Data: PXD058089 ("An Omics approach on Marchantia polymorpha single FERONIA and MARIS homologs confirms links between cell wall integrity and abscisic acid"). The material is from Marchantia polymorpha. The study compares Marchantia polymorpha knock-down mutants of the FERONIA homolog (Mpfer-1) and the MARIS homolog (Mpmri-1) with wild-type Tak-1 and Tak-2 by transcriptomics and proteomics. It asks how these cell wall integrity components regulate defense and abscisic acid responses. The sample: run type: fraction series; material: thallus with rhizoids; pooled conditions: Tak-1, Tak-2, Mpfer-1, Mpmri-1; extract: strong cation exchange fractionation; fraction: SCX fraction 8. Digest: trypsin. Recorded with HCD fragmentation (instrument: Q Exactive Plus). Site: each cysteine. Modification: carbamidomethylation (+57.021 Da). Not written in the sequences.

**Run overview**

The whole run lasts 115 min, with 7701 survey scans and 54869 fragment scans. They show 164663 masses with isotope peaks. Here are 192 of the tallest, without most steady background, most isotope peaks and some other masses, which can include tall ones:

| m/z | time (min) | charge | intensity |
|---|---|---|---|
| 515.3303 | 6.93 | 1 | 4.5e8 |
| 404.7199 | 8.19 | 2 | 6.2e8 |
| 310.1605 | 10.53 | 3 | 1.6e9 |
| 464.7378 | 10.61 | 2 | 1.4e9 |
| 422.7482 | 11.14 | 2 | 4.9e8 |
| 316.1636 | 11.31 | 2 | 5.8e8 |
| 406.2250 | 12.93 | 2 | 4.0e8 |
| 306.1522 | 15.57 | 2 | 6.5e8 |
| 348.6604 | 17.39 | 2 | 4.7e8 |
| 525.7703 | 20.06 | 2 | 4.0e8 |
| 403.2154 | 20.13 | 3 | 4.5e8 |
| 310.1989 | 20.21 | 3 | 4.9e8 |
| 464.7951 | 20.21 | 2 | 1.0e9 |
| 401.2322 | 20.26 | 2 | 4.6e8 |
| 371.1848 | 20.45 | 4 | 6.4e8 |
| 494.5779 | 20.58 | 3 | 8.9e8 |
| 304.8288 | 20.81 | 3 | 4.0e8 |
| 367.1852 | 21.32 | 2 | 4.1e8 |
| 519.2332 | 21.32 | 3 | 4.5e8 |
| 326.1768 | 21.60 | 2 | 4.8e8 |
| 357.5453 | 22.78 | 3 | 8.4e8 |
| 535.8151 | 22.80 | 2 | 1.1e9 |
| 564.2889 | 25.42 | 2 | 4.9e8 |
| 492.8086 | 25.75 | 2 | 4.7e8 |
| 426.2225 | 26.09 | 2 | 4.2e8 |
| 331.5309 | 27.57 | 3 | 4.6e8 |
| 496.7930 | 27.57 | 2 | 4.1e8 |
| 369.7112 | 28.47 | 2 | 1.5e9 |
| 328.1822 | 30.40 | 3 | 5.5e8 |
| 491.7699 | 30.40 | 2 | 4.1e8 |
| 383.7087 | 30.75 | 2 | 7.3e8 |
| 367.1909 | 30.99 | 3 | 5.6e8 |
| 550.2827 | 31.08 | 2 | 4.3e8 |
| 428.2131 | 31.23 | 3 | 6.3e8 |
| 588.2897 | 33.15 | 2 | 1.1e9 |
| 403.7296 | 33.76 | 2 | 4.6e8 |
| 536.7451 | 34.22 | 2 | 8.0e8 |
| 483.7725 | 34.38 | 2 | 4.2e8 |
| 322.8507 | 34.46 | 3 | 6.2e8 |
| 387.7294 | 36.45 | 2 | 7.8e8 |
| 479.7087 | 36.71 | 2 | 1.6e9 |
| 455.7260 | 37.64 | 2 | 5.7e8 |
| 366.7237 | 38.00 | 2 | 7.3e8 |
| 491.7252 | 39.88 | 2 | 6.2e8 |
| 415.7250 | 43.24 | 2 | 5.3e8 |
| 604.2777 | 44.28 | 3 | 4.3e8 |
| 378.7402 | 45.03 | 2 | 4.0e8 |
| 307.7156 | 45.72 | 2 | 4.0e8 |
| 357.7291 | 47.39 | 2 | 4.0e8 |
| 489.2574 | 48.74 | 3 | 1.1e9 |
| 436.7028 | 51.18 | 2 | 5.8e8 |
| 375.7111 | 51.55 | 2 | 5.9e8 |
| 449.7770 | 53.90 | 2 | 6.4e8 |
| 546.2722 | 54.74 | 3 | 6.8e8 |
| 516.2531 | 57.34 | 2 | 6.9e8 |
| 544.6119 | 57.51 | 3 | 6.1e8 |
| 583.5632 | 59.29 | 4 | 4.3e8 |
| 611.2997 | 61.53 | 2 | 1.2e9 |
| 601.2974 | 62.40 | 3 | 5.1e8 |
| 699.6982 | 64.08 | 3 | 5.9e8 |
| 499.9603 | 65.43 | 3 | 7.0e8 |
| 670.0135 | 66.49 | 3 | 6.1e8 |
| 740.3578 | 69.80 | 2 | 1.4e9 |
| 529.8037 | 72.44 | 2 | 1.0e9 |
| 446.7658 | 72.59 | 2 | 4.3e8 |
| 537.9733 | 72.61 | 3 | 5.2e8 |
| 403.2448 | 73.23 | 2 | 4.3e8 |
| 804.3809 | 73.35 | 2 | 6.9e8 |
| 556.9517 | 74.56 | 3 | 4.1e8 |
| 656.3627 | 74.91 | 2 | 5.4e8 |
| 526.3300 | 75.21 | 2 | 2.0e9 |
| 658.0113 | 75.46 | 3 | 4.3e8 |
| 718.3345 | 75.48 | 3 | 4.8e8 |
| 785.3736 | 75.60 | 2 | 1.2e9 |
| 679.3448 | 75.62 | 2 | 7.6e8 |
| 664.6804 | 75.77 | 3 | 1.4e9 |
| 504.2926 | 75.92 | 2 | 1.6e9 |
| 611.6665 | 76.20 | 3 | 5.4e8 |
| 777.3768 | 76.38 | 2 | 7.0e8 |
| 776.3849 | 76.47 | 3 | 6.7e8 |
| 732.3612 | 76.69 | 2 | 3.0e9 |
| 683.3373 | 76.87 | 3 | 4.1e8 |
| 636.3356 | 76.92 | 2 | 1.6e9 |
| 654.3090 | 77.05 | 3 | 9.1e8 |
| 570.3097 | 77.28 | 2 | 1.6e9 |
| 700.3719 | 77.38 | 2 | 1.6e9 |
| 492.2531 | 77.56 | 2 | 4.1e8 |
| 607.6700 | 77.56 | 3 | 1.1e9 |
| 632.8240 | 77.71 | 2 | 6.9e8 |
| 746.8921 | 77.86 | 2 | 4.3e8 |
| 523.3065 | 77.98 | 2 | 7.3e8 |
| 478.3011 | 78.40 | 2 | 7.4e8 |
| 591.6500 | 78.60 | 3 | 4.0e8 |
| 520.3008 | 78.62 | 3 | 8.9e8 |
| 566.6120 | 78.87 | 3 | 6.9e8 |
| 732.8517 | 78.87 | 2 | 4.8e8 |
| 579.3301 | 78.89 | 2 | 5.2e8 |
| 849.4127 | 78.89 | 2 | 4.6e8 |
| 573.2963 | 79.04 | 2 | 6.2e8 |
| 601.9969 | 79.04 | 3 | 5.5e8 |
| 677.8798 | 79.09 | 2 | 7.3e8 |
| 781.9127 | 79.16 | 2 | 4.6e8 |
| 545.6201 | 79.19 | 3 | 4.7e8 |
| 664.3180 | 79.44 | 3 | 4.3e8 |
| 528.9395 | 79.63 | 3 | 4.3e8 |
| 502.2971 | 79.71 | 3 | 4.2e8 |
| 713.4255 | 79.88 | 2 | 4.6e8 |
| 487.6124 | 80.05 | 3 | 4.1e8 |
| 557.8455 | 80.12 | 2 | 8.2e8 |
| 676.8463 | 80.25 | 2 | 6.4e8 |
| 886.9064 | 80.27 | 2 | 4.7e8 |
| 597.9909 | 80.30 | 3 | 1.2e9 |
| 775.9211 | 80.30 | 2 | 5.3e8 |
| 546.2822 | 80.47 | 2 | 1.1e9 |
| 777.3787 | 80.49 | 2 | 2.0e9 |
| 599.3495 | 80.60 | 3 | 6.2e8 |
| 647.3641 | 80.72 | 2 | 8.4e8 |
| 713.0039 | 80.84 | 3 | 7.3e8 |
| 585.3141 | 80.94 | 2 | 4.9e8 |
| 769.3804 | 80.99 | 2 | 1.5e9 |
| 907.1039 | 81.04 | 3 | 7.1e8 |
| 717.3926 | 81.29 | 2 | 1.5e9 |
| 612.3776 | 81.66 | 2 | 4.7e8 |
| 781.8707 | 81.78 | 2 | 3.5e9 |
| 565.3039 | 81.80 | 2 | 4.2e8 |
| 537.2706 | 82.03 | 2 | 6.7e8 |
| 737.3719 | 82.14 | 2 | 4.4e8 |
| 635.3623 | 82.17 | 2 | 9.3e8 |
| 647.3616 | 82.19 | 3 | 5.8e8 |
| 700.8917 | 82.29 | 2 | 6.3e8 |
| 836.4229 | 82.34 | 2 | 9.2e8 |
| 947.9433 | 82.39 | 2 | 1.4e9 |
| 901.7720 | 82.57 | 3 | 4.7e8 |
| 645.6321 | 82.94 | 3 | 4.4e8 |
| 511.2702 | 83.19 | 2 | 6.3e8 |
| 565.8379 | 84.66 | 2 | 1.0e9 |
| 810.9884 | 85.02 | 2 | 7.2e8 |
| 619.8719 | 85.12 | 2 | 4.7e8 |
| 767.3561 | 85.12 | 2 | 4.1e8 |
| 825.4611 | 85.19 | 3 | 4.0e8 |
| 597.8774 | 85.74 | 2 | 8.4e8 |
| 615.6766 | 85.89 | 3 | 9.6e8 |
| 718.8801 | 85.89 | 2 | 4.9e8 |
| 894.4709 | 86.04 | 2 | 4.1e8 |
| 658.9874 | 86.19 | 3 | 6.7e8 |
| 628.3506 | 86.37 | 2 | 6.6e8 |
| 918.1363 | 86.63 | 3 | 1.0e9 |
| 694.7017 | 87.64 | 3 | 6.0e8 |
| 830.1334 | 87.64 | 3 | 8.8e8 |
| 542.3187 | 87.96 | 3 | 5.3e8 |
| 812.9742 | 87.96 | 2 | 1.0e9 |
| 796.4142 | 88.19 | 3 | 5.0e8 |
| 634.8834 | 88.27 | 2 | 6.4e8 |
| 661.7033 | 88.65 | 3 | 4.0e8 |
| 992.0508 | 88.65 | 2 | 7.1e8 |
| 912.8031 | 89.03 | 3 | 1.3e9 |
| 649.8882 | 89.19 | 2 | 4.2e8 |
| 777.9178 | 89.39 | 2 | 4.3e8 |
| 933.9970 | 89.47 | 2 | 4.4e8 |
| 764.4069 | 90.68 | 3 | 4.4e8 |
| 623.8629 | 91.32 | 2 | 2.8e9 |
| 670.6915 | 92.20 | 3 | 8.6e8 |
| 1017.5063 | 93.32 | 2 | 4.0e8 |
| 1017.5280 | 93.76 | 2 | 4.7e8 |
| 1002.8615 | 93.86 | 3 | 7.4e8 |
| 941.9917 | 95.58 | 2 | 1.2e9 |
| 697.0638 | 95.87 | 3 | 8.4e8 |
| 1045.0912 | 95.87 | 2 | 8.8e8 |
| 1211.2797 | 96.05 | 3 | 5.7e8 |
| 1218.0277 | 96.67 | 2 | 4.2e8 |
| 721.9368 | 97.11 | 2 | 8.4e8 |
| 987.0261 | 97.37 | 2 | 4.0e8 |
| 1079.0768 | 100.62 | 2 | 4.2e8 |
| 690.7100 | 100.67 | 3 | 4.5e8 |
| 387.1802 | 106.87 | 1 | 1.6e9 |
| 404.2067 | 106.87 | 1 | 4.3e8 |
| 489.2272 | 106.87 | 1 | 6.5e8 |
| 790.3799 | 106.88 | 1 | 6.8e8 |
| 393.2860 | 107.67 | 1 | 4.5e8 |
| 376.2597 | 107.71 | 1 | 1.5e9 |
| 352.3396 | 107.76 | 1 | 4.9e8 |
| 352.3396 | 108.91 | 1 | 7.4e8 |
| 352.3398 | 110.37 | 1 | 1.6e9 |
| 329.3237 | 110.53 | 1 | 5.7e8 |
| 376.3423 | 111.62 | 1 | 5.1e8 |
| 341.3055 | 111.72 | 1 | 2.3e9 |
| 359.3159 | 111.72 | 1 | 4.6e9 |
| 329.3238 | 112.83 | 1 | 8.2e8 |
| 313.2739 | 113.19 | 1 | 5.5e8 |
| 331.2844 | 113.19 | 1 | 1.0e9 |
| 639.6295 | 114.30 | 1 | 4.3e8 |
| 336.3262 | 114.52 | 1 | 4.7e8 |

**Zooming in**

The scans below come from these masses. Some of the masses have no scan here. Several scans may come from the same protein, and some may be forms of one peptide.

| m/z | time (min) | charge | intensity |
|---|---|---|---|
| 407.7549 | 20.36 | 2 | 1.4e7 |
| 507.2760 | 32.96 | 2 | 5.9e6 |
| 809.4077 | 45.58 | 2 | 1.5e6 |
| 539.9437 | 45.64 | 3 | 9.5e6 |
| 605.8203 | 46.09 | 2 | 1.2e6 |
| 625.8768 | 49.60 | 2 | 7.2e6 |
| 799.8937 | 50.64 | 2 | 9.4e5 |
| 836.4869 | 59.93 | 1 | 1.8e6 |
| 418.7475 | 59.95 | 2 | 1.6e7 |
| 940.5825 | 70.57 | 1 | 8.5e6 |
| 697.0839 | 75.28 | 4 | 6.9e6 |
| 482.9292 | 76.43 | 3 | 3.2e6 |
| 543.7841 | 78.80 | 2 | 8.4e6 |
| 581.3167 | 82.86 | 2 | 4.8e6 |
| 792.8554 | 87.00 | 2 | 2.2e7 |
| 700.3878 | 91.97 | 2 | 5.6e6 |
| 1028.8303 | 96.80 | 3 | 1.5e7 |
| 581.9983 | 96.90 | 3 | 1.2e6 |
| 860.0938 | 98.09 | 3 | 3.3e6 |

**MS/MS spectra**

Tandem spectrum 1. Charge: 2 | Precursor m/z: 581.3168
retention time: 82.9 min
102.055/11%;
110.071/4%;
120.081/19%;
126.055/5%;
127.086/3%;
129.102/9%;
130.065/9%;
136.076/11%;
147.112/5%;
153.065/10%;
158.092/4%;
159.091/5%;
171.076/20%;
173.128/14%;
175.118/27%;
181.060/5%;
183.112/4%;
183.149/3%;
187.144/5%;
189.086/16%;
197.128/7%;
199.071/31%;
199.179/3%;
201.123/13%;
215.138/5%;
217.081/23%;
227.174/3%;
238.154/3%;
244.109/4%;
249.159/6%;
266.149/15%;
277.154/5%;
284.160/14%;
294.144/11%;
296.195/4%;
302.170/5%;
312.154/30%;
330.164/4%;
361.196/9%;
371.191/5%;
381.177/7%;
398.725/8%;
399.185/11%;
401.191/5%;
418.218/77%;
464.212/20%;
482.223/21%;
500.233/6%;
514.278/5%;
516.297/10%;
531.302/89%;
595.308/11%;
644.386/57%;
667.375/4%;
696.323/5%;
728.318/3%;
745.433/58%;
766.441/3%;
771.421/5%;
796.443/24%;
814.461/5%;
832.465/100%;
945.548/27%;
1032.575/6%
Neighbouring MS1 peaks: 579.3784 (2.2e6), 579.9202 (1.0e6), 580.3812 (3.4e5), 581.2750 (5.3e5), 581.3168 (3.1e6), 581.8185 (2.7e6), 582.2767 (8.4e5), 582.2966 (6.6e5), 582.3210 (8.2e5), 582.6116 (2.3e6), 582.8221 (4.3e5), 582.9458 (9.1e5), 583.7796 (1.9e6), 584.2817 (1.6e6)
Candidates:
1. ESLSTIIGWR (prob. 99%)
From: a variant or close relative of C-terminal of Roc (COR) domain-containing protein (Mp_zg00970, A0A679E1S7)
Annotation:
y1: 175.118
y2: 361.196
y3: 418.218
y4: 531.302
y5: 644.386
y6: 745.433
y7: 832.465
y8: 945.548
y9: 1032.575
b2: 217.081
b3: 330.164
y1-NH3: 158.092
y3-NH3: 401.191
y4-NH3: 514.278
y7-H2O: 814.461
b2-H2O: 199.071
b3-H2O: 312.154
b4-H2O: 399.185
b5-H2O: 500.233
a1: 102.055
a2: 189.086
a3: 302.170
internal-SL-CO: 173.128
internal-SL-H2O: 183.112
internal-TI-CO: 187.144
internal-TI-H2O: 197.128
internal-II-CO: 199.179
internal-SL: 201.123
internal-TI: 215.138
internal-II: 227.174
internal-GW: 244.109
Imm-W: 159.091

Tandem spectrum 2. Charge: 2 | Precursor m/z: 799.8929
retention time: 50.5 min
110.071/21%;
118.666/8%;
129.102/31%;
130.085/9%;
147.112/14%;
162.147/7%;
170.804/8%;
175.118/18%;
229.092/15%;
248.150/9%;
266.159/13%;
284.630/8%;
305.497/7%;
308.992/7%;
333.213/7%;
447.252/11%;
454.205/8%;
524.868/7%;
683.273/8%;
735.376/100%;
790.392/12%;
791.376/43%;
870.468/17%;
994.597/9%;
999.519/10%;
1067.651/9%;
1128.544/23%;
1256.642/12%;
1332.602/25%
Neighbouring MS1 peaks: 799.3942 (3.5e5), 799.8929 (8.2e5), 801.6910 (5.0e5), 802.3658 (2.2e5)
Candidates:
1. NNNKEEFYLNSVK (prob. 99%)
From: Lipoxygenase domain-containing protein (AXG93_312s1140, A0A176W6R5)
Annotation:
y1: 147.112
y3: 333.213
y4: 447.252
y7: 870.468
y8: 999.519
y9: 1128.544
y10: 1256.642
b2: 229.092
y1-H2O: 129.102
y1-NH3: 130.085
b4-NH3: 454.205
precursor-NH3++: 791.376

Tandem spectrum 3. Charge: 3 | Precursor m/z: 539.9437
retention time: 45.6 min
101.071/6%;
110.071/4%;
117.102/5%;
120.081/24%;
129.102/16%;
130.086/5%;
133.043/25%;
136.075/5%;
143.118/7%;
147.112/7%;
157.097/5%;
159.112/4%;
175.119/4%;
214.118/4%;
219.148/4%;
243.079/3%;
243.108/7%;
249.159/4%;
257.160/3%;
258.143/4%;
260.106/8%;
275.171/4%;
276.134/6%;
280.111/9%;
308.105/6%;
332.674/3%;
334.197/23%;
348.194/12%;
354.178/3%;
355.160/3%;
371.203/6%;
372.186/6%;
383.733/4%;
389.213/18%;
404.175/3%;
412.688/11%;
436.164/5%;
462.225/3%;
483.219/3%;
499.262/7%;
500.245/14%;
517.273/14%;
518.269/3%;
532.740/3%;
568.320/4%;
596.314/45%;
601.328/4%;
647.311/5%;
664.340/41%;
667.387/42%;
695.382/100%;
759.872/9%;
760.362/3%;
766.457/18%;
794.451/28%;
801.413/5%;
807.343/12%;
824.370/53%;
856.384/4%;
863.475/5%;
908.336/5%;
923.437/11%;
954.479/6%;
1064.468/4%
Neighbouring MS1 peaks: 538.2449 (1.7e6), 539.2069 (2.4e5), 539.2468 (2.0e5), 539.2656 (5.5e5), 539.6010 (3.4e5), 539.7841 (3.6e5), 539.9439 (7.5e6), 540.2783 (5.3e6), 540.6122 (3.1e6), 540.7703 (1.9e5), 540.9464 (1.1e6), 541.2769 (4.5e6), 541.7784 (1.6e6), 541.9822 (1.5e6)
Candidates:
1. VDRPAGVVCFQNQK (prob. 99%)
From: PCI domain-containing protein (AXG93_900s1060, A0A176W226)
Annotation:
y1: 147.112
y2: 275.171
y3: 389.213
y4: 517.273
y5: 664.340
y5++: 332.674
y6: 824.370
y6++: 412.688
y7: 923.437
y7++: 462.225
y13++: 759.872
b3: 371.203
b6: 596.314
b7: 695.382
b7++: 348.194
b8: 794.451
b9: 954.479
y1-H2O: 129.102
y1-NH3: 130.086
y2-H2O: 257.160
y2-NH3: 258.143
y3-NH3: 372.186
y4-H2O: 499.262
y4-NH3: 500.245
y5-NH3: 647.311
y6-NH3: 807.343
y6-NH3++: 404.175
b3-NH3: 354.178
a6: 568.320
a7: 667.387
a8: 766.457
internal-GV: 157.097
internal-QN: 243.108
internal-VC: 260.106
internal-FQ: 276.134
internal-CF-CO: 280.111
internal-CF: 308.105
internal-CFQ: 436.164
Imm-Q: 101.071
Imm-F: 120.081
Imm-C(cam): 133.043

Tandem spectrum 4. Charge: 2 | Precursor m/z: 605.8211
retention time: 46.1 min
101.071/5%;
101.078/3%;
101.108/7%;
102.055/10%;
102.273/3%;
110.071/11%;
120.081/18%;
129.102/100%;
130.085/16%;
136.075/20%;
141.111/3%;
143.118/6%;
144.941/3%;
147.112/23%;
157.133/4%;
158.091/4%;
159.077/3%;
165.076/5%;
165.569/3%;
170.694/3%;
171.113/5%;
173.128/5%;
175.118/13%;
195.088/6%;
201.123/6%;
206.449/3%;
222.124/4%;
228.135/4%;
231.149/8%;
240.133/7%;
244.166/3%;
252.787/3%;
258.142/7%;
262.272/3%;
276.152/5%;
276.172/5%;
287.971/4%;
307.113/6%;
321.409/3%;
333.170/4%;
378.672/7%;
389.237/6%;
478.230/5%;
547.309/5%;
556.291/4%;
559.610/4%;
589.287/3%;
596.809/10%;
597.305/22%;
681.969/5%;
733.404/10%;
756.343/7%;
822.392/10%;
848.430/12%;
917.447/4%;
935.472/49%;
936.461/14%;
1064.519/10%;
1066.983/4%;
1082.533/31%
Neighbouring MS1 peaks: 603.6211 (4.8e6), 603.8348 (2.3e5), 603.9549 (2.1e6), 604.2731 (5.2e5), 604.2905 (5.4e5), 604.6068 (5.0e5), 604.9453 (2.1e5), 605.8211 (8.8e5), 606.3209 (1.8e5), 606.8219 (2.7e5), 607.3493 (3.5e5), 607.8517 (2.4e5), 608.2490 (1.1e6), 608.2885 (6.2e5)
Candidates:
1. KFSDSVSALEK (prob. 99%)
From: Lipoxygenase domain-containing protein (AXG93_312s1140, A0A176W6R5)
Annotation:
y1: 147.112
y2: 276.152
y3: 389.237
y5: 547.309
y7: 733.404
y8: 848.430
y10: 1082.533
b2: 276.172
b4: 478.230
b8: 822.392
b9: 935.472
b10: 1064.519
y1-H2O: 129.102
y1-NH3: 130.085
y2-H2O: 258.142
y9-H2O: 917.447
a1: 101.108
precursor-H2O++: 596.809
precursor-NH3++: 597.305
internal-SA: 159.077
Imm-E: 102.055
Imm-F: 120.081

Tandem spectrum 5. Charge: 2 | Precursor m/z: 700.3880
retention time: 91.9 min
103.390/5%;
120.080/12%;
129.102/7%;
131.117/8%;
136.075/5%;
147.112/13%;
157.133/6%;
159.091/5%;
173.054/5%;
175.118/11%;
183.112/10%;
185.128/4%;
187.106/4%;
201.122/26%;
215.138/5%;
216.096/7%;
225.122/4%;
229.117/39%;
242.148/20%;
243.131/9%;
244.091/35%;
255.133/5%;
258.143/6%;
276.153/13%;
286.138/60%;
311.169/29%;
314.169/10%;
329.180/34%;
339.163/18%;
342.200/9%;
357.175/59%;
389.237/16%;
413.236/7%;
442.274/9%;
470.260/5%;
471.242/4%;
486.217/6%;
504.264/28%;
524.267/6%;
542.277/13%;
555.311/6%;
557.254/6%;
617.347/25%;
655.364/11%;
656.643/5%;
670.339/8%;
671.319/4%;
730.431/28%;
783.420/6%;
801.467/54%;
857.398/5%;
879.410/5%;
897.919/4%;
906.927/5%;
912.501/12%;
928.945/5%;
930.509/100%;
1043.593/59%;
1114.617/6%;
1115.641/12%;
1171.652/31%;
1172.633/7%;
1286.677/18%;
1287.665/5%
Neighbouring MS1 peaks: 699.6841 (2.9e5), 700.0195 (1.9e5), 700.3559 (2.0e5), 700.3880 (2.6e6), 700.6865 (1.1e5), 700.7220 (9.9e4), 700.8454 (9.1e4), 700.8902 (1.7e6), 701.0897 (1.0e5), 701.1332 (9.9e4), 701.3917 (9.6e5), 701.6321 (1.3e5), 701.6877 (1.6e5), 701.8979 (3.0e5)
Candidates:
1. LDGAIEALLDIEK (prob. 99%)
From: PCI domain-containing protein (AXG93_900s1060, A0A176W226)
Annotation:
y1: 147.112
y2: 276.153
y3: 389.237
y4: 504.264
y5: 617.347
y6: 730.431
y7: 801.467
y8: 930.509
y9: 1043.593
y11: 1171.652
y12: 1286.677
b2: 229.117
b3: 286.138
b4: 357.175
b5: 470.260
b7: 670.339
b8: 783.420
y1-H2O: 129.102
y8-H2O: 912.501
b4-H2O: 339.163
a2: 201.122
a3: 258.143
a4: 329.180
internal-AI-CO: 157.133
internal-DG: 173.054
internal-AI: 185.128
internal-IE-CO: 215.138
internal-IE-H2O: 225.122
internal-GAI: 242.148
internal-IE: 243.131
internal-DGA: 244.091
internal-AIE: 314.169
internal-LLD: 342.200
internal-ALLD: 413.236
internal-LDIE: 471.242

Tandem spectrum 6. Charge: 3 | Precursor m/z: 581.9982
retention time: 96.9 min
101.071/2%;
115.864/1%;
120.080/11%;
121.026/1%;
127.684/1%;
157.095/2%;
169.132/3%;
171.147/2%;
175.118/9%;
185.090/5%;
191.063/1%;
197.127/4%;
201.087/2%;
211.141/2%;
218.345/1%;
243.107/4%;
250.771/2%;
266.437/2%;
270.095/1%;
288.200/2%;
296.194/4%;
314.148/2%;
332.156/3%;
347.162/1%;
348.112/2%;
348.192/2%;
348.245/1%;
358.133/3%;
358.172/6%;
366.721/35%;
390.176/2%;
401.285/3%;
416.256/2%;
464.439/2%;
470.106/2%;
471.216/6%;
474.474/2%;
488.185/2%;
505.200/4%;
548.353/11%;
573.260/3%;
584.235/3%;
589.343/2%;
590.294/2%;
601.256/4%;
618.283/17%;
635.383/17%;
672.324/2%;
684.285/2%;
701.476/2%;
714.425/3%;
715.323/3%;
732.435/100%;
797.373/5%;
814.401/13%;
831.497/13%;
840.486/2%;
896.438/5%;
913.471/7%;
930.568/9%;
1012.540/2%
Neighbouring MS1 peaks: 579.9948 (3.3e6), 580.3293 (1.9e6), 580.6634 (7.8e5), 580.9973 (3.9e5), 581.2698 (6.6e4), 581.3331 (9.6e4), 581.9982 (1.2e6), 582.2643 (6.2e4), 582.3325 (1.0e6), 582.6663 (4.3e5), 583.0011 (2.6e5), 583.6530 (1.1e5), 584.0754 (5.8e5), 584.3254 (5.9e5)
Candidates:
1. LDNQFPVVVPSFLLR (prob. 99%)
From: Lipoxygenase domain-containing protein (AXG93_312s1140, A0A176W6R5)
Annotation:
y1: 175.118
y2: 288.200
y3: 401.285
y4: 548.353
y5: 635.383
y6: 732.435
y6++: 366.721
y7: 831.497
y7++: 416.256
y8: 930.568
b4: 471.216
b5: 618.283
b7: 814.401
b8: 913.471
b9: 1012.540
y6-H2O: 714.425
b5-NH3: 601.256
b7-NH3: 797.373
b8-NH3: 896.438
internal-PS-CO: 157.095
internal-PV-CO: 169.132
internal-PS: 185.090
internal-PV: 197.127
internal-NQ: 243.107
internal-PVV: 296.194
internal-PSF-H2O: 314.148
internal-PSF: 332.156
internal-SFL: 348.192
internal-DNQ: 358.133
internal-NQF: 390.176
internal-DNQF: 505.200
Imm-Q: 101.071
Imm-F: 120.080

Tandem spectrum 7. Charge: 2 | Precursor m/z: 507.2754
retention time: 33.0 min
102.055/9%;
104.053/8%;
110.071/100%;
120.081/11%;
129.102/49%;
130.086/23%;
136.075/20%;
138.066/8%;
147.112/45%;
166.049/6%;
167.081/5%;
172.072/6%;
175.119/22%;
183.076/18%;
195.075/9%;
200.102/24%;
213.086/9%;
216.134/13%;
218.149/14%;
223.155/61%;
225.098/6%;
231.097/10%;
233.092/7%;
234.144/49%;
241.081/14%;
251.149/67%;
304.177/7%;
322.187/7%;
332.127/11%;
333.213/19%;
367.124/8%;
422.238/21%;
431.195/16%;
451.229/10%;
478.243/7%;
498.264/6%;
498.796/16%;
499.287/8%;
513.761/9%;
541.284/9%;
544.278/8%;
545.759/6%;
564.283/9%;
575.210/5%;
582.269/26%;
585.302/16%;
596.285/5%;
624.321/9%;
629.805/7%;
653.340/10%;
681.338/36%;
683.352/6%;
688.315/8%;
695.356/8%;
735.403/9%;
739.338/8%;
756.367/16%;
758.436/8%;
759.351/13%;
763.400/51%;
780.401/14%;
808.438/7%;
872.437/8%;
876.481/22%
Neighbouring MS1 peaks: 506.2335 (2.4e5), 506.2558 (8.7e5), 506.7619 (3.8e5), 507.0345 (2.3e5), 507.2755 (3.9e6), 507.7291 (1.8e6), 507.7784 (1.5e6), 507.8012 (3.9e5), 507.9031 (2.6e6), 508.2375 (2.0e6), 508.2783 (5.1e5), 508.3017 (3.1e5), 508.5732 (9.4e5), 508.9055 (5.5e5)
Candidates:
1. HLAEMVVSK (prob. 99%)
From: PCI domain-containing protein (AXG93_900s1060, A0A176W226)
Annotation:
y1: 147.112
y2: 234.144
y3: 333.213
y7: 763.400
y8: 876.481
b2: 251.149
b3: 322.187
b4: 451.229
b5: 582.269
b6: 681.338
b7: 780.401
y1-H2O: 129.102
y1-NH3: 130.086
y2-H2O: 216.134
b3-H2O: 304.177
a2: 223.155
a6: 653.340
internal-AEM: 332.127
internal-AEMV: 431.195
Imm-E: 102.055
Imm-M: 104.053
Imm-H: 110.071
Likely also present: AQMTAM[Oxidation]LAM[Oxidation]TQHR (3+), giving y1 175.119, b2 200.102, y4 541.284, y5 688.315, y6 759.351, y7 872.437

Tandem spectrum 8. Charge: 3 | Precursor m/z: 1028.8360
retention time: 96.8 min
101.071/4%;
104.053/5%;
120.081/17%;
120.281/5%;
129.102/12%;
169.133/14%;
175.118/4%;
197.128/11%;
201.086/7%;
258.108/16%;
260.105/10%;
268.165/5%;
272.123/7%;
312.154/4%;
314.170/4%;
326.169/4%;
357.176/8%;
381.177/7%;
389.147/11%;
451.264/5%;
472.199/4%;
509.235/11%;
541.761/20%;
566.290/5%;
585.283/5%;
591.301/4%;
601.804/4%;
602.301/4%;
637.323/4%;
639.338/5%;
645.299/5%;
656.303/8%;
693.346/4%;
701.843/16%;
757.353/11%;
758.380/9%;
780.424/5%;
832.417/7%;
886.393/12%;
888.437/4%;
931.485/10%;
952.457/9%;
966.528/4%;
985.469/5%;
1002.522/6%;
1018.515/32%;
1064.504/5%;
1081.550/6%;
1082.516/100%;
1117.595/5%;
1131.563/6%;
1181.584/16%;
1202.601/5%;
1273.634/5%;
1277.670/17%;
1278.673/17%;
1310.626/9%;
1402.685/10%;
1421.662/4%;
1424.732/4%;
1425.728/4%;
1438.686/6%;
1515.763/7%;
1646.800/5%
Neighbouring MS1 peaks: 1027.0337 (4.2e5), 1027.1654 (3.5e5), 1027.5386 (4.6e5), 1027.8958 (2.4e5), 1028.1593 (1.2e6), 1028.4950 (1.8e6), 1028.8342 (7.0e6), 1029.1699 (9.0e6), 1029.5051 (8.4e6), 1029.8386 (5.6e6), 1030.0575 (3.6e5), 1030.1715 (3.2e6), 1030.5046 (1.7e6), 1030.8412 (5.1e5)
Candidates:
1. IKEEQGFVAEAAELMQEVPVETFGAM[Oxidation]SK (prob. 99%)
From: PCI domain-containing protein (AXG93_900s1060, A0A176W226)
Annotation:
y3: 381.177
y5: 509.235
y6: 656.303
y7: 757.353
y8: 886.393
y9: 985.469
y10: 1082.516
y10++: 541.761
y11: 1181.584
y11++: 591.301
y12: 1310.626
y13: 1438.686
b7: 832.417
b8: 931.485
b9: 1002.522
b10: 1131.563
b10++: 566.290
b11: 1202.601
b11++: 601.804
b12: 1273.634
b12++: 637.323
b13: 1402.685
b13++: 701.843
b14: 1515.763
b14++: 758.380
b15: 1646.800
b17++: 952.457
y1-H2O: 129.102
y10-CH4SO: 1018.515
y10-H2O: 1064.504
y13-NH3: 1421.662
internal-VP-CO: 169.133
internal-VP: 197.128
internal-AE: 201.086
internal-EQ: 258.108
internal-MQ: 260.105
internal-AEA: 272.123
internal-AEL: 314.170
internal-EVP: 326.169
internal-QEV: 357.176
internal-MQE: 389.147
Imm-Q: 101.071
Imm-M: 104.053
Imm-F: 120.081
b11++ 13C: 602.301
Likely also present: ATIANM[Oxidation]SPEYGATMGFFPVDSVTLDYLR (3+), giving y1 175.118, y3 451.264, y6 780.424, y8 966.528, y9 1081.550, y11 1277.670, y12 1424.732

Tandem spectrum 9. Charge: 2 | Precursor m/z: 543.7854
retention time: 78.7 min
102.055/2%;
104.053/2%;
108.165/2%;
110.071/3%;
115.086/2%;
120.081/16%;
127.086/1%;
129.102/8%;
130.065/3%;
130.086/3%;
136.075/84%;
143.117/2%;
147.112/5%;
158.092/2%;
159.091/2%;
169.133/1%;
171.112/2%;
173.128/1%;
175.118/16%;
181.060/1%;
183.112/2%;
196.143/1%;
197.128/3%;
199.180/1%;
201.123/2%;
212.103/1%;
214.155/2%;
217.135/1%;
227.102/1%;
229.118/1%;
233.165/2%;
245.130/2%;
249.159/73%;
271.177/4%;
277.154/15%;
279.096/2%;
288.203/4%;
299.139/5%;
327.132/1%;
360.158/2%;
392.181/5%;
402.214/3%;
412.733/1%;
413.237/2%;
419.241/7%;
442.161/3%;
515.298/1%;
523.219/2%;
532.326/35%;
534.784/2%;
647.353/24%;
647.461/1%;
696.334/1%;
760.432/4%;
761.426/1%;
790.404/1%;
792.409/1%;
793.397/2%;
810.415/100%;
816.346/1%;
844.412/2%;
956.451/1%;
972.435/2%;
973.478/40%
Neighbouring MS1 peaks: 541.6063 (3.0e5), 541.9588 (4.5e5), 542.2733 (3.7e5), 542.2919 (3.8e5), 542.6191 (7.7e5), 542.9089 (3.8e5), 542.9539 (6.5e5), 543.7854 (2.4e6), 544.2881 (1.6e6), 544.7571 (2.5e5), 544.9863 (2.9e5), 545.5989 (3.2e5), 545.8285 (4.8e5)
Candidates:
1. IYYDLMIR (prob. 99%)
From: PCI domain-containing protein (AXG93_900s1060, A0A176W226)
Annotation:
y1: 175.118
y2: 288.203
y3: 419.241
y4: 532.326
y5: 647.353
y6: 810.415
y7: 973.478
b2: 277.154
y1-NH3: 158.092
y2-NH3: 271.177
y3-NH3: 402.214
y4-NH3: 515.298
y6-H2O: 792.409
y7-NH3: 956.451
a2: 249.159
precursor-H2O++: 534.784
internal-DL-CO: 201.123
internal-LM-CO: 217.135
internal-DL: 229.118
internal-LM: 245.130
internal-YD: 279.096
internal-YY-CO: 299.139
internal-YY: 327.132
internal-DLM: 360.158
internal-YDL: 392.181
internal-YYD: 442.161
internal-YDLM: 523.219
Imm-M: 104.053
Imm-Y: 136.075

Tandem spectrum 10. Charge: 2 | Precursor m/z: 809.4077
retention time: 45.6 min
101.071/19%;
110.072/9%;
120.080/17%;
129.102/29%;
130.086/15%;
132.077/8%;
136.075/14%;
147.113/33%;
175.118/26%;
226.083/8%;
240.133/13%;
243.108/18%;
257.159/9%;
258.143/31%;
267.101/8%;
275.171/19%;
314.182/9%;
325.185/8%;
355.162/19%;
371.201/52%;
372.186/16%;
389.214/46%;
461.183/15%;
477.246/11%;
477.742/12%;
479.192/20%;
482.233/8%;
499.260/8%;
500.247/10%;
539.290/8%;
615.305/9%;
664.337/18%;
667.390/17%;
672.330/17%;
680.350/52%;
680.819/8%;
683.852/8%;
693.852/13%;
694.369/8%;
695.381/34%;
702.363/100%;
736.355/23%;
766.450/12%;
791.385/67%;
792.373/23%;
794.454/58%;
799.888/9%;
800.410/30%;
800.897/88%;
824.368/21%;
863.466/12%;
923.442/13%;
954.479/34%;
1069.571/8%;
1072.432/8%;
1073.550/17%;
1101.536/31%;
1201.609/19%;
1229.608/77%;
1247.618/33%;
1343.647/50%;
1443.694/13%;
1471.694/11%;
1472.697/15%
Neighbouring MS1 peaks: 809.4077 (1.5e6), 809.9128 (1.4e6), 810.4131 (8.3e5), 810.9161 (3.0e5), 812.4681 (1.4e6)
Same neutral mass as scan 3, at another charge and at about the same time. The peaks in common include scan 3's b8, b9, y1, y2, y3, y5, y6 and y7.
Candidates:
1. VDRPAGVVCFQNQK (prob. 90%)
From: PCI domain-containing protein (AXG93_900s1060, A0A176W226)
Annotation:
y1: 147.113
y2: 275.171
y3: 389.214
y5: 664.337
y6: 824.368
y7: 923.442
y11: 1247.618
y12++: 702.363
b3: 371.201
b5: 539.290
b7: 695.381
b8: 794.454
b9: 954.479
b9++: 477.742
b10: 1101.536
b11: 1229.608
b11++: 615.305
b12: 1343.647
b12++: 672.330
b13: 1471.694
b13++: 736.355
y1-H2O: 129.102
y1-NH3: 130.086
y2-H2O: 257.159
y2-NH3: 258.143
y3-NH3: 372.186
y4-H2O: 499.260
y4-NH3: 500.247
y12-NH3++: 693.852
a7: 667.390
a8: 766.450
a10: 1073.550
a11: 1201.609
precursor-H2O++: 800.410
precursor-NH3++: 800.897
internal-QN: 243.108
internal-PAGV: 325.185
Imm-Q: 101.071
Imm-F: 120.080
b13 13C: 1472.697

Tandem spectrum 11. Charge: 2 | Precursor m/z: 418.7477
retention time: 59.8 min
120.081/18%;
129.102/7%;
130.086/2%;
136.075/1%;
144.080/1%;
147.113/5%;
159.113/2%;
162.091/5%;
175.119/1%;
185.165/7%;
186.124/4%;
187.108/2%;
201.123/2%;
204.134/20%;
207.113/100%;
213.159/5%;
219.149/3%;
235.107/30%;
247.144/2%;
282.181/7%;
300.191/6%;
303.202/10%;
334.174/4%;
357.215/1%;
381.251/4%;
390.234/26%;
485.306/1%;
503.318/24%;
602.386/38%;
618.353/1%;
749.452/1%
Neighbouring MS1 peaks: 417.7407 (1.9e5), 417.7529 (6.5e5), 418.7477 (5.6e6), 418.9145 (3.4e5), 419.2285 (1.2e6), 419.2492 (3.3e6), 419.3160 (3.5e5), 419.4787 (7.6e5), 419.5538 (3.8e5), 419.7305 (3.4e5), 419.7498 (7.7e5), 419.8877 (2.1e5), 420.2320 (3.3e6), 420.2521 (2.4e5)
Candidates:
1. SFVISVGK (prob. 99%)
From: PCI domain-containing protein (AXG93_900s1060, A0A176W226)
Annotation:
y1: 147.113
y2: 204.134
y3: 303.202
y4: 390.234
y5: 503.318
y6: 602.386
y7: 749.452
b2: 235.107
b3: 334.174
y1-H2O: 129.102
y1-NH3: 130.086
y2-H2O: 186.124
y2-NH3: 187.108
y5-H2O: 485.306
a2: 207.113
internal-VI-CO: 185.165
internal-IS: 201.123
internal-VI: 213.159
internal-FV-CO: 219.149
internal-FV: 247.144
internal-VIS-H2O: 282.181
internal-VIS: 300.191
internal-ISVG: 357.215
Imm-F: 120.081

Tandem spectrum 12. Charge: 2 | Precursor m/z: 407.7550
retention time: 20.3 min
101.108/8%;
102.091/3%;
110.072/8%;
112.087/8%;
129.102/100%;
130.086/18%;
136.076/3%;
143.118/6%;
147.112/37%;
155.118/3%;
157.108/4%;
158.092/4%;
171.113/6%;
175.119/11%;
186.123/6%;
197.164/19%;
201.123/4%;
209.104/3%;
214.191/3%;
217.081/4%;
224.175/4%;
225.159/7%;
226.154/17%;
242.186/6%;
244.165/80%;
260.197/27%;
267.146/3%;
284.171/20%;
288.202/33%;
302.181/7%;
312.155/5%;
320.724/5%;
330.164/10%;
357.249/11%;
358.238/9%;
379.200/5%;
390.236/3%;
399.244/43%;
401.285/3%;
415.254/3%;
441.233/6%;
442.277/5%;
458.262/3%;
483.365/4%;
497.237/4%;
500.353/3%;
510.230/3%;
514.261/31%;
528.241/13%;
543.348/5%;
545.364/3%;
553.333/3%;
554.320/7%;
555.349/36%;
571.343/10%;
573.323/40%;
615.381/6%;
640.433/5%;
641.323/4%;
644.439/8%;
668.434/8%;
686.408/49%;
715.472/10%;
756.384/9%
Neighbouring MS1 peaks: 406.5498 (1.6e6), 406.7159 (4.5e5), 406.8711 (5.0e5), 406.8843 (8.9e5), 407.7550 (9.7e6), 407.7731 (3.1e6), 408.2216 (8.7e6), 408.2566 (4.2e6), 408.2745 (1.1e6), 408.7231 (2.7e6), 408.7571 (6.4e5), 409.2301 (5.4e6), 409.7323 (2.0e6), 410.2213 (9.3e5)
Candidates:
1. KLSELPK (prob. 85%)
2. KISELPK (prob. 10%)
Mass alone cannot separate the I and L versions.
From: PCI domain-containing protein (AXG93_900s1060, A0A176W226)
Annotation (first sequence):
y1: 147.112
y2: 244.165
y3: 357.249
y5: 573.323
y6: 686.408
b2: 242.186
b4: 458.262
b5: 571.343
y1-H2O: 129.102
y1-NH3: 130.086
y2-H2O: 226.154
b2-H2O: 224.175
b2-NH3: 225.159
b4-NH3: 441.233
b5-H2O: 553.333
b5-NH3: 554.320
a1: 101.108
a2: 214.191
a5: 543.348
precursor-NH3++: 399.244
internal-LS: 201.123
internal-SE: 217.081
internal-LSE-H2O: 312.155
internal-LSE: 330.164

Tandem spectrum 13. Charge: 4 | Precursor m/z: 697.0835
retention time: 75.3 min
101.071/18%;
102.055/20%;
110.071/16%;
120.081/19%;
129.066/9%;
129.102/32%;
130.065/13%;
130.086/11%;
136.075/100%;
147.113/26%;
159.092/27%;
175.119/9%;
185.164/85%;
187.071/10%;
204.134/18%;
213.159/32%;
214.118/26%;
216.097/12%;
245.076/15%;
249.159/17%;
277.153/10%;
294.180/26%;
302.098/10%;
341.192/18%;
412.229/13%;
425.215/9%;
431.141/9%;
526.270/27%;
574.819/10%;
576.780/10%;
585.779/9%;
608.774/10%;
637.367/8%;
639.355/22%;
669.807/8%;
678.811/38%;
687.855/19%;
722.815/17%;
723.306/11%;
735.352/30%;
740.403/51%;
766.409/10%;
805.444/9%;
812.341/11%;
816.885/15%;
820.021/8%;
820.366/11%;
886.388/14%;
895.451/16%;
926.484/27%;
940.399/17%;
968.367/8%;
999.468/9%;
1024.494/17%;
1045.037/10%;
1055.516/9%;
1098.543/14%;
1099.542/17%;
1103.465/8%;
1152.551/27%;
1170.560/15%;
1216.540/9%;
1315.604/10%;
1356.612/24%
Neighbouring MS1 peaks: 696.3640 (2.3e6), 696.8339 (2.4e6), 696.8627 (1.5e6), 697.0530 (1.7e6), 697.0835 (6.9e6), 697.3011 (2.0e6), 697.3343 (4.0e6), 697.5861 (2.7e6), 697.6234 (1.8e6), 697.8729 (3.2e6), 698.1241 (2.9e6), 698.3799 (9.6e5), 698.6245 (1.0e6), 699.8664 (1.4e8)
Candidates:
1. VLSTHVEEEQYLGEDEWTINAHGK via the M+1 peak (prob. 99%)
From: Lipoxygenase domain-containing protein (AXG93_312s1140, A0A176W6R5)
Annotation:
y1: 147.113
y2: 204.134
y3: 341.192
y4: 412.229
y5: 526.270
y6: 639.355
y7: 740.403
y8: 926.484
y9: 1055.516
y10: 1170.560
y10++: 585.779
y12: 1356.612
y12++: 678.811
y13++: 735.352
y14++: 816.885
b2: 213.159
b6: 637.367
b7: 766.409
b8: 895.451
b9: 1024.494
b10: 1152.551
b10++: 576.780
b11: 1315.604
y1-H2O: 129.102
y1-NH3: 130.086
y12-H2O++: 669.807
a2: 185.164
internal-GE: 187.071
internal-ED: 245.076
internal-YL-CO: 249.159
internal-YL: 277.153
internal-GED: 302.098
internal-STHV: 425.215
internal-GEDE: 431.141
Imm-Q: 101.071
Imm-E: 102.055
Imm-H: 110.071
Imm-Y: 136.075
Imm-W: 159.092

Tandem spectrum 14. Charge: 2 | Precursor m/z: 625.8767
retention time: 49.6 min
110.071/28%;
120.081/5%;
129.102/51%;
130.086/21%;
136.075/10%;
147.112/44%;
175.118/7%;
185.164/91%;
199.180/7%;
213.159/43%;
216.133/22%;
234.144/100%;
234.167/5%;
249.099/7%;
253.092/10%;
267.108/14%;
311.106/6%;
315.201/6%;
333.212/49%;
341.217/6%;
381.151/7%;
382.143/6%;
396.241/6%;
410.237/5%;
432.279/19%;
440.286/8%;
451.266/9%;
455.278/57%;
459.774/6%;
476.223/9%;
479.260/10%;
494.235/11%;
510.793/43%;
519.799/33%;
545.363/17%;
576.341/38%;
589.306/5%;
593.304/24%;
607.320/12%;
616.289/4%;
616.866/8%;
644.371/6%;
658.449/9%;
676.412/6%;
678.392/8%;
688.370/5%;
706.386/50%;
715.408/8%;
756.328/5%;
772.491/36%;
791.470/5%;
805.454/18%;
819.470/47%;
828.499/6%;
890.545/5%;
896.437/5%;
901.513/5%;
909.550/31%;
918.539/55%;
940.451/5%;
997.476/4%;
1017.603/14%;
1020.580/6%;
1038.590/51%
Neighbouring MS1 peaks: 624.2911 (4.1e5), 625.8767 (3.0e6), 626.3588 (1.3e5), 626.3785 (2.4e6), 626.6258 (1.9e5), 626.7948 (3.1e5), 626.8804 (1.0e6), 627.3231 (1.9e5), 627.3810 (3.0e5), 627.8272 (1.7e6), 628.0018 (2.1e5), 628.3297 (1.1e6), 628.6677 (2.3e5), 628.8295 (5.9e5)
Candidates:
1. VIEHNILVVSK (prob. 99%)
From: PCI domain-containing protein (AXG93_900s1060, A0A176W226)
Annotation:
y1: 147.112
y2: 234.144
y3: 333.212
y4: 432.279
y5: 545.363
y6: 658.449
y7: 772.491
y8: 909.550
y8++: 455.278
y9: 1038.590
y9++: 519.799
y10++: 576.341
b2: 213.159
b4: 479.260
b5: 593.304
b6: 706.386
b7: 819.470
b7++: 410.237
b8: 918.539
b8++: 459.774
b9: 1017.603
y1-H2O: 129.102
y1-NH3: 130.086
y2-H2O: 216.133
y3-H2O: 315.201
y9-H2O: 1020.580
y9-H2O++: 510.793
b6-H2O: 688.370
b8-NH3: 901.513
a2: 185.164
a4: 451.266
a6: 678.392
a7: 791.470
a8: 890.545
precursor-H2O++: 616.866
internal-EH-H2O: 249.099
internal-EH: 267.108
internal-NIL: 341.217
internal-EHN: 381.151
internal-NILV: 440.286
internal-IEHN: 494.235
Imm-H: 110.071

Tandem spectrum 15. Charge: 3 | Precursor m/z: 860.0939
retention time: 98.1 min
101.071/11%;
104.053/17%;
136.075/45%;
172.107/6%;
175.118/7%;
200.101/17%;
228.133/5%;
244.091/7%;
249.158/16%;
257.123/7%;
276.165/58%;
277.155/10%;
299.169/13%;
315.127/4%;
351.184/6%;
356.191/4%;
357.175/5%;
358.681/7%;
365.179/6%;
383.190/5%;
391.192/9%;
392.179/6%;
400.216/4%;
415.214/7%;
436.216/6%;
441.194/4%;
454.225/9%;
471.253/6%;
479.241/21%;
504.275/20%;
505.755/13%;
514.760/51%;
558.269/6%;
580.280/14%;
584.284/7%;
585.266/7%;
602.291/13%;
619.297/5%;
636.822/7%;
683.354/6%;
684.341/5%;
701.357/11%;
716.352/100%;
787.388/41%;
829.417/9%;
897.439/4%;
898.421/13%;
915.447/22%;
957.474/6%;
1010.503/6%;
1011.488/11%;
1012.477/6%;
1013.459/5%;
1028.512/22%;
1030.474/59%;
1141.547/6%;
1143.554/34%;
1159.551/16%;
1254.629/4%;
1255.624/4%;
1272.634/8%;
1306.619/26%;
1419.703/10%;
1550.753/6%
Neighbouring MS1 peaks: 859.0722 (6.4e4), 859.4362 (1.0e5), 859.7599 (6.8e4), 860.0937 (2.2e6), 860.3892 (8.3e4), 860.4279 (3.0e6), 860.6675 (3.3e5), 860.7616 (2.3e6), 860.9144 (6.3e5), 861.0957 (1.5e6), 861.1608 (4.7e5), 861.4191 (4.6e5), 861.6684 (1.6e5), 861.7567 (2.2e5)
Candidates:
1. QAVTAMVQQAMLYIDQAPDLDTR (prob. 99%)
From: PCI domain-containing protein (AXG93_900s1060, A0A176W226)
Annotation:
y1: 175.118
y2: 276.165
y3: 391.192
y4: 504.275
y5: 619.297
y6: 716.352
y6++: 358.681
y7: 787.388
y8: 915.447
y9: 1030.474
y10: 1143.554
y11: 1306.619
y12: 1419.703
y13: 1550.753
b2: 200.101
b3: 299.169
b4: 400.216
b5: 471.253
b6: 602.291
b7: 701.357
b8: 829.417
b9: 957.474
b10: 1028.512
b11: 1159.551
b12: 1272.634
y8-H2O: 897.439
y8-NH3: 898.421
b4-NH3: 383.190
b5-NH3: 454.225
b6-H2O: 584.284
b6-NH3: 585.266
b7-H2O: 683.354
b10-H2O: 1010.503
b10-NH3: 1011.488
b11-H2O: 1141.547
b12-H2O: 1254.629
a1: 101.071
a2: 172.107
internal-VQ: 228.133
internal-DQ: 244.091
internal-LY-CO: 249.158
internal-QQ: 257.123
internal-LY: 277.155
internal-DQA: 315.127
internal-VQQ: 356.191
internal-IDQ: 357.175
internal-YID: 392.179
internal-PDLD: 441.194
Imm-M: 104.053
Imm-Y: 136.075
b12-H2O 13C: 1255.624

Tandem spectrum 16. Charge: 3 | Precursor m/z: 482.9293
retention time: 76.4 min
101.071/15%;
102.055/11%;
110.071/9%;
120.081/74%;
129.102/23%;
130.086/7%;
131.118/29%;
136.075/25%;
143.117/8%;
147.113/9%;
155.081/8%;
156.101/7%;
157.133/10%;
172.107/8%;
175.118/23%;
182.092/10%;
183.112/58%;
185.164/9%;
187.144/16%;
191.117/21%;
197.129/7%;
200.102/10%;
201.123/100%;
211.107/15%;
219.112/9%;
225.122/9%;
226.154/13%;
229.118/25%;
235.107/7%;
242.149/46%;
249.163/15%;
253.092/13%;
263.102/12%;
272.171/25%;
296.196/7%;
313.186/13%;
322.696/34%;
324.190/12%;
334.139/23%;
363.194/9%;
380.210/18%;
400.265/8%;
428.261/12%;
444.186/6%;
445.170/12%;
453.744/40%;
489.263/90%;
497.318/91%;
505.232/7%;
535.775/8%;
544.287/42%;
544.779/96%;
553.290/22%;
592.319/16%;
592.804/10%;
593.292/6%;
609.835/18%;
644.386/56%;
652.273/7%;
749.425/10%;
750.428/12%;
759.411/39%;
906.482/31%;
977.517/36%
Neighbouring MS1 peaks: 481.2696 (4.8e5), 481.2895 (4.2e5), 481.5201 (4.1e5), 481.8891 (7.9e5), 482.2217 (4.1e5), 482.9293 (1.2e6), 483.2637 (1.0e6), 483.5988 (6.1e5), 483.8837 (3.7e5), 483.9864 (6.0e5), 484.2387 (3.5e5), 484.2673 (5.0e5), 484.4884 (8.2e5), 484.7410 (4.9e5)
Candidates:
1. EVLQAFDFPKPR (prob. 99%)
From: Lipoxygenase domain-containing protein (AXG93_312s1140, A0A176W6R5)
Annotation:
y1: 175.118
y2: 272.171
y3: 400.265
y4: 497.318
y4++: 249.163
y5: 644.386
y5++: 322.696
y6: 759.411
y6++: 380.210
y7: 906.482
y7++: 453.744
y8: 977.517
y8++: 489.263
y9++: 553.290
y10++: 609.835
b2: 229.118
y9-H2O++: 544.287
y9-NH3++: 544.779
b2-H2O: 211.107
b3-H2O: 324.190
a1: 102.055
a2: 201.123
internal-QA-CO: 172.107
internal-AF-CO: 191.117
internal-QA: 200.102
internal-AF: 219.112
internal-PK: 226.154
internal-FD-CO: 235.107
internal-LQ: 242.149
internal-FD: 263.102
internal-LQA: 313.186
internal-AFD: 334.139
Imm-Q: 101.071
Imm-F: 120.081

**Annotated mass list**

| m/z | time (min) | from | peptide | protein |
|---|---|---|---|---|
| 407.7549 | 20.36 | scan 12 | KLSELPK | PCI domain-containing protein (A0A176W226) |
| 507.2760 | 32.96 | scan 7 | HLAEMVVSK | PCI domain-containing protein (A0A176W226) |
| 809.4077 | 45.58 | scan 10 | VDRPAGVVCFQNQK | PCI domain-containing protein (A0A176W226) |
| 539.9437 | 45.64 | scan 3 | VDRPAGVVCFQNQK | PCI domain-containing protein (A0A176W226) |
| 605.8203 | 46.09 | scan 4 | KFSDSVSALEK | Lipoxygenase domain-containing protein (A0A176W6R5) |
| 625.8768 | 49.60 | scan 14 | VIEHNILVVSK | PCI domain-containing protein (A0A176W226) |
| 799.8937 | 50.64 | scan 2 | NNNKEEFYLNSVK | Lipoxygenase domain-containing protein (A0A176W6R5) |
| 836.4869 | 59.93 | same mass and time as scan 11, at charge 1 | SFVISVGK | PCI domain-containing protein (A0A176W226) |
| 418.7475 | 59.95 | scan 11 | SFVISVGK | PCI domain-containing protein (A0A176W226) |
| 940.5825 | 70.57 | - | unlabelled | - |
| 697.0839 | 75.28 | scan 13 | VLSTHVEEEQYLGEDEWTINAHGK via the M+1 peak | Lipoxygenase domain-containing protein (A0A176W6R5) |
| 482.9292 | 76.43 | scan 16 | EVLQAFDFPKPR | Lipoxygenase domain-containing protein (A0A176W6R5) |
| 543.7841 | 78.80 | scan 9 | IYYDLMIR | PCI domain-containing protein (A0A176W226) |
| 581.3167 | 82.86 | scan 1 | ESLSTIIGWR | a variant or close relative of C-terminal of Roc (COR) domain-containing protein (A0A679E1S7) |
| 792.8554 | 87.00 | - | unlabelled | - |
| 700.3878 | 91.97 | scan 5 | LDGAIEALLDIEK | PCI domain-containing protein (A0A176W226) |
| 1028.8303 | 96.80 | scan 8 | IKEEQGFVAEAAELMQEVPVETFGAM[Oxidation]SK | PCI domain-containing protein (A0A176W226) |
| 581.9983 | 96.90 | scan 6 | LDNQFPVVVPSFLLR | Lipoxygenase domain-containing protein (A0A176W6R5) |
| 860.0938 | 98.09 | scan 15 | QAVTAMVQQAMLYIDQAPDLDTR | PCI domain-containing protein (A0A176W226) |

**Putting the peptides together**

- Scans 2, 4, 6, 13 and 16: 5 peptides of Lipoxygenase domain-containing protein (AXG93_312s1140, A0A176W6R5). These scans cover residues 83-97, 114-126, 331-342, 791-814 and 860-870 of its 917 residues.
- Scans 3, 5, 7, 8, 9, 10, 11, 12, 14 and 15: 9 peptides of PCI domain-containing protein (AXG93_900s1060, A0A176W226). These scans cover residues 157-169, 216-238, 269-296, 330-337, 365-372, 435-441, 491-501, 525-533 and 539-552 of its 593 residues.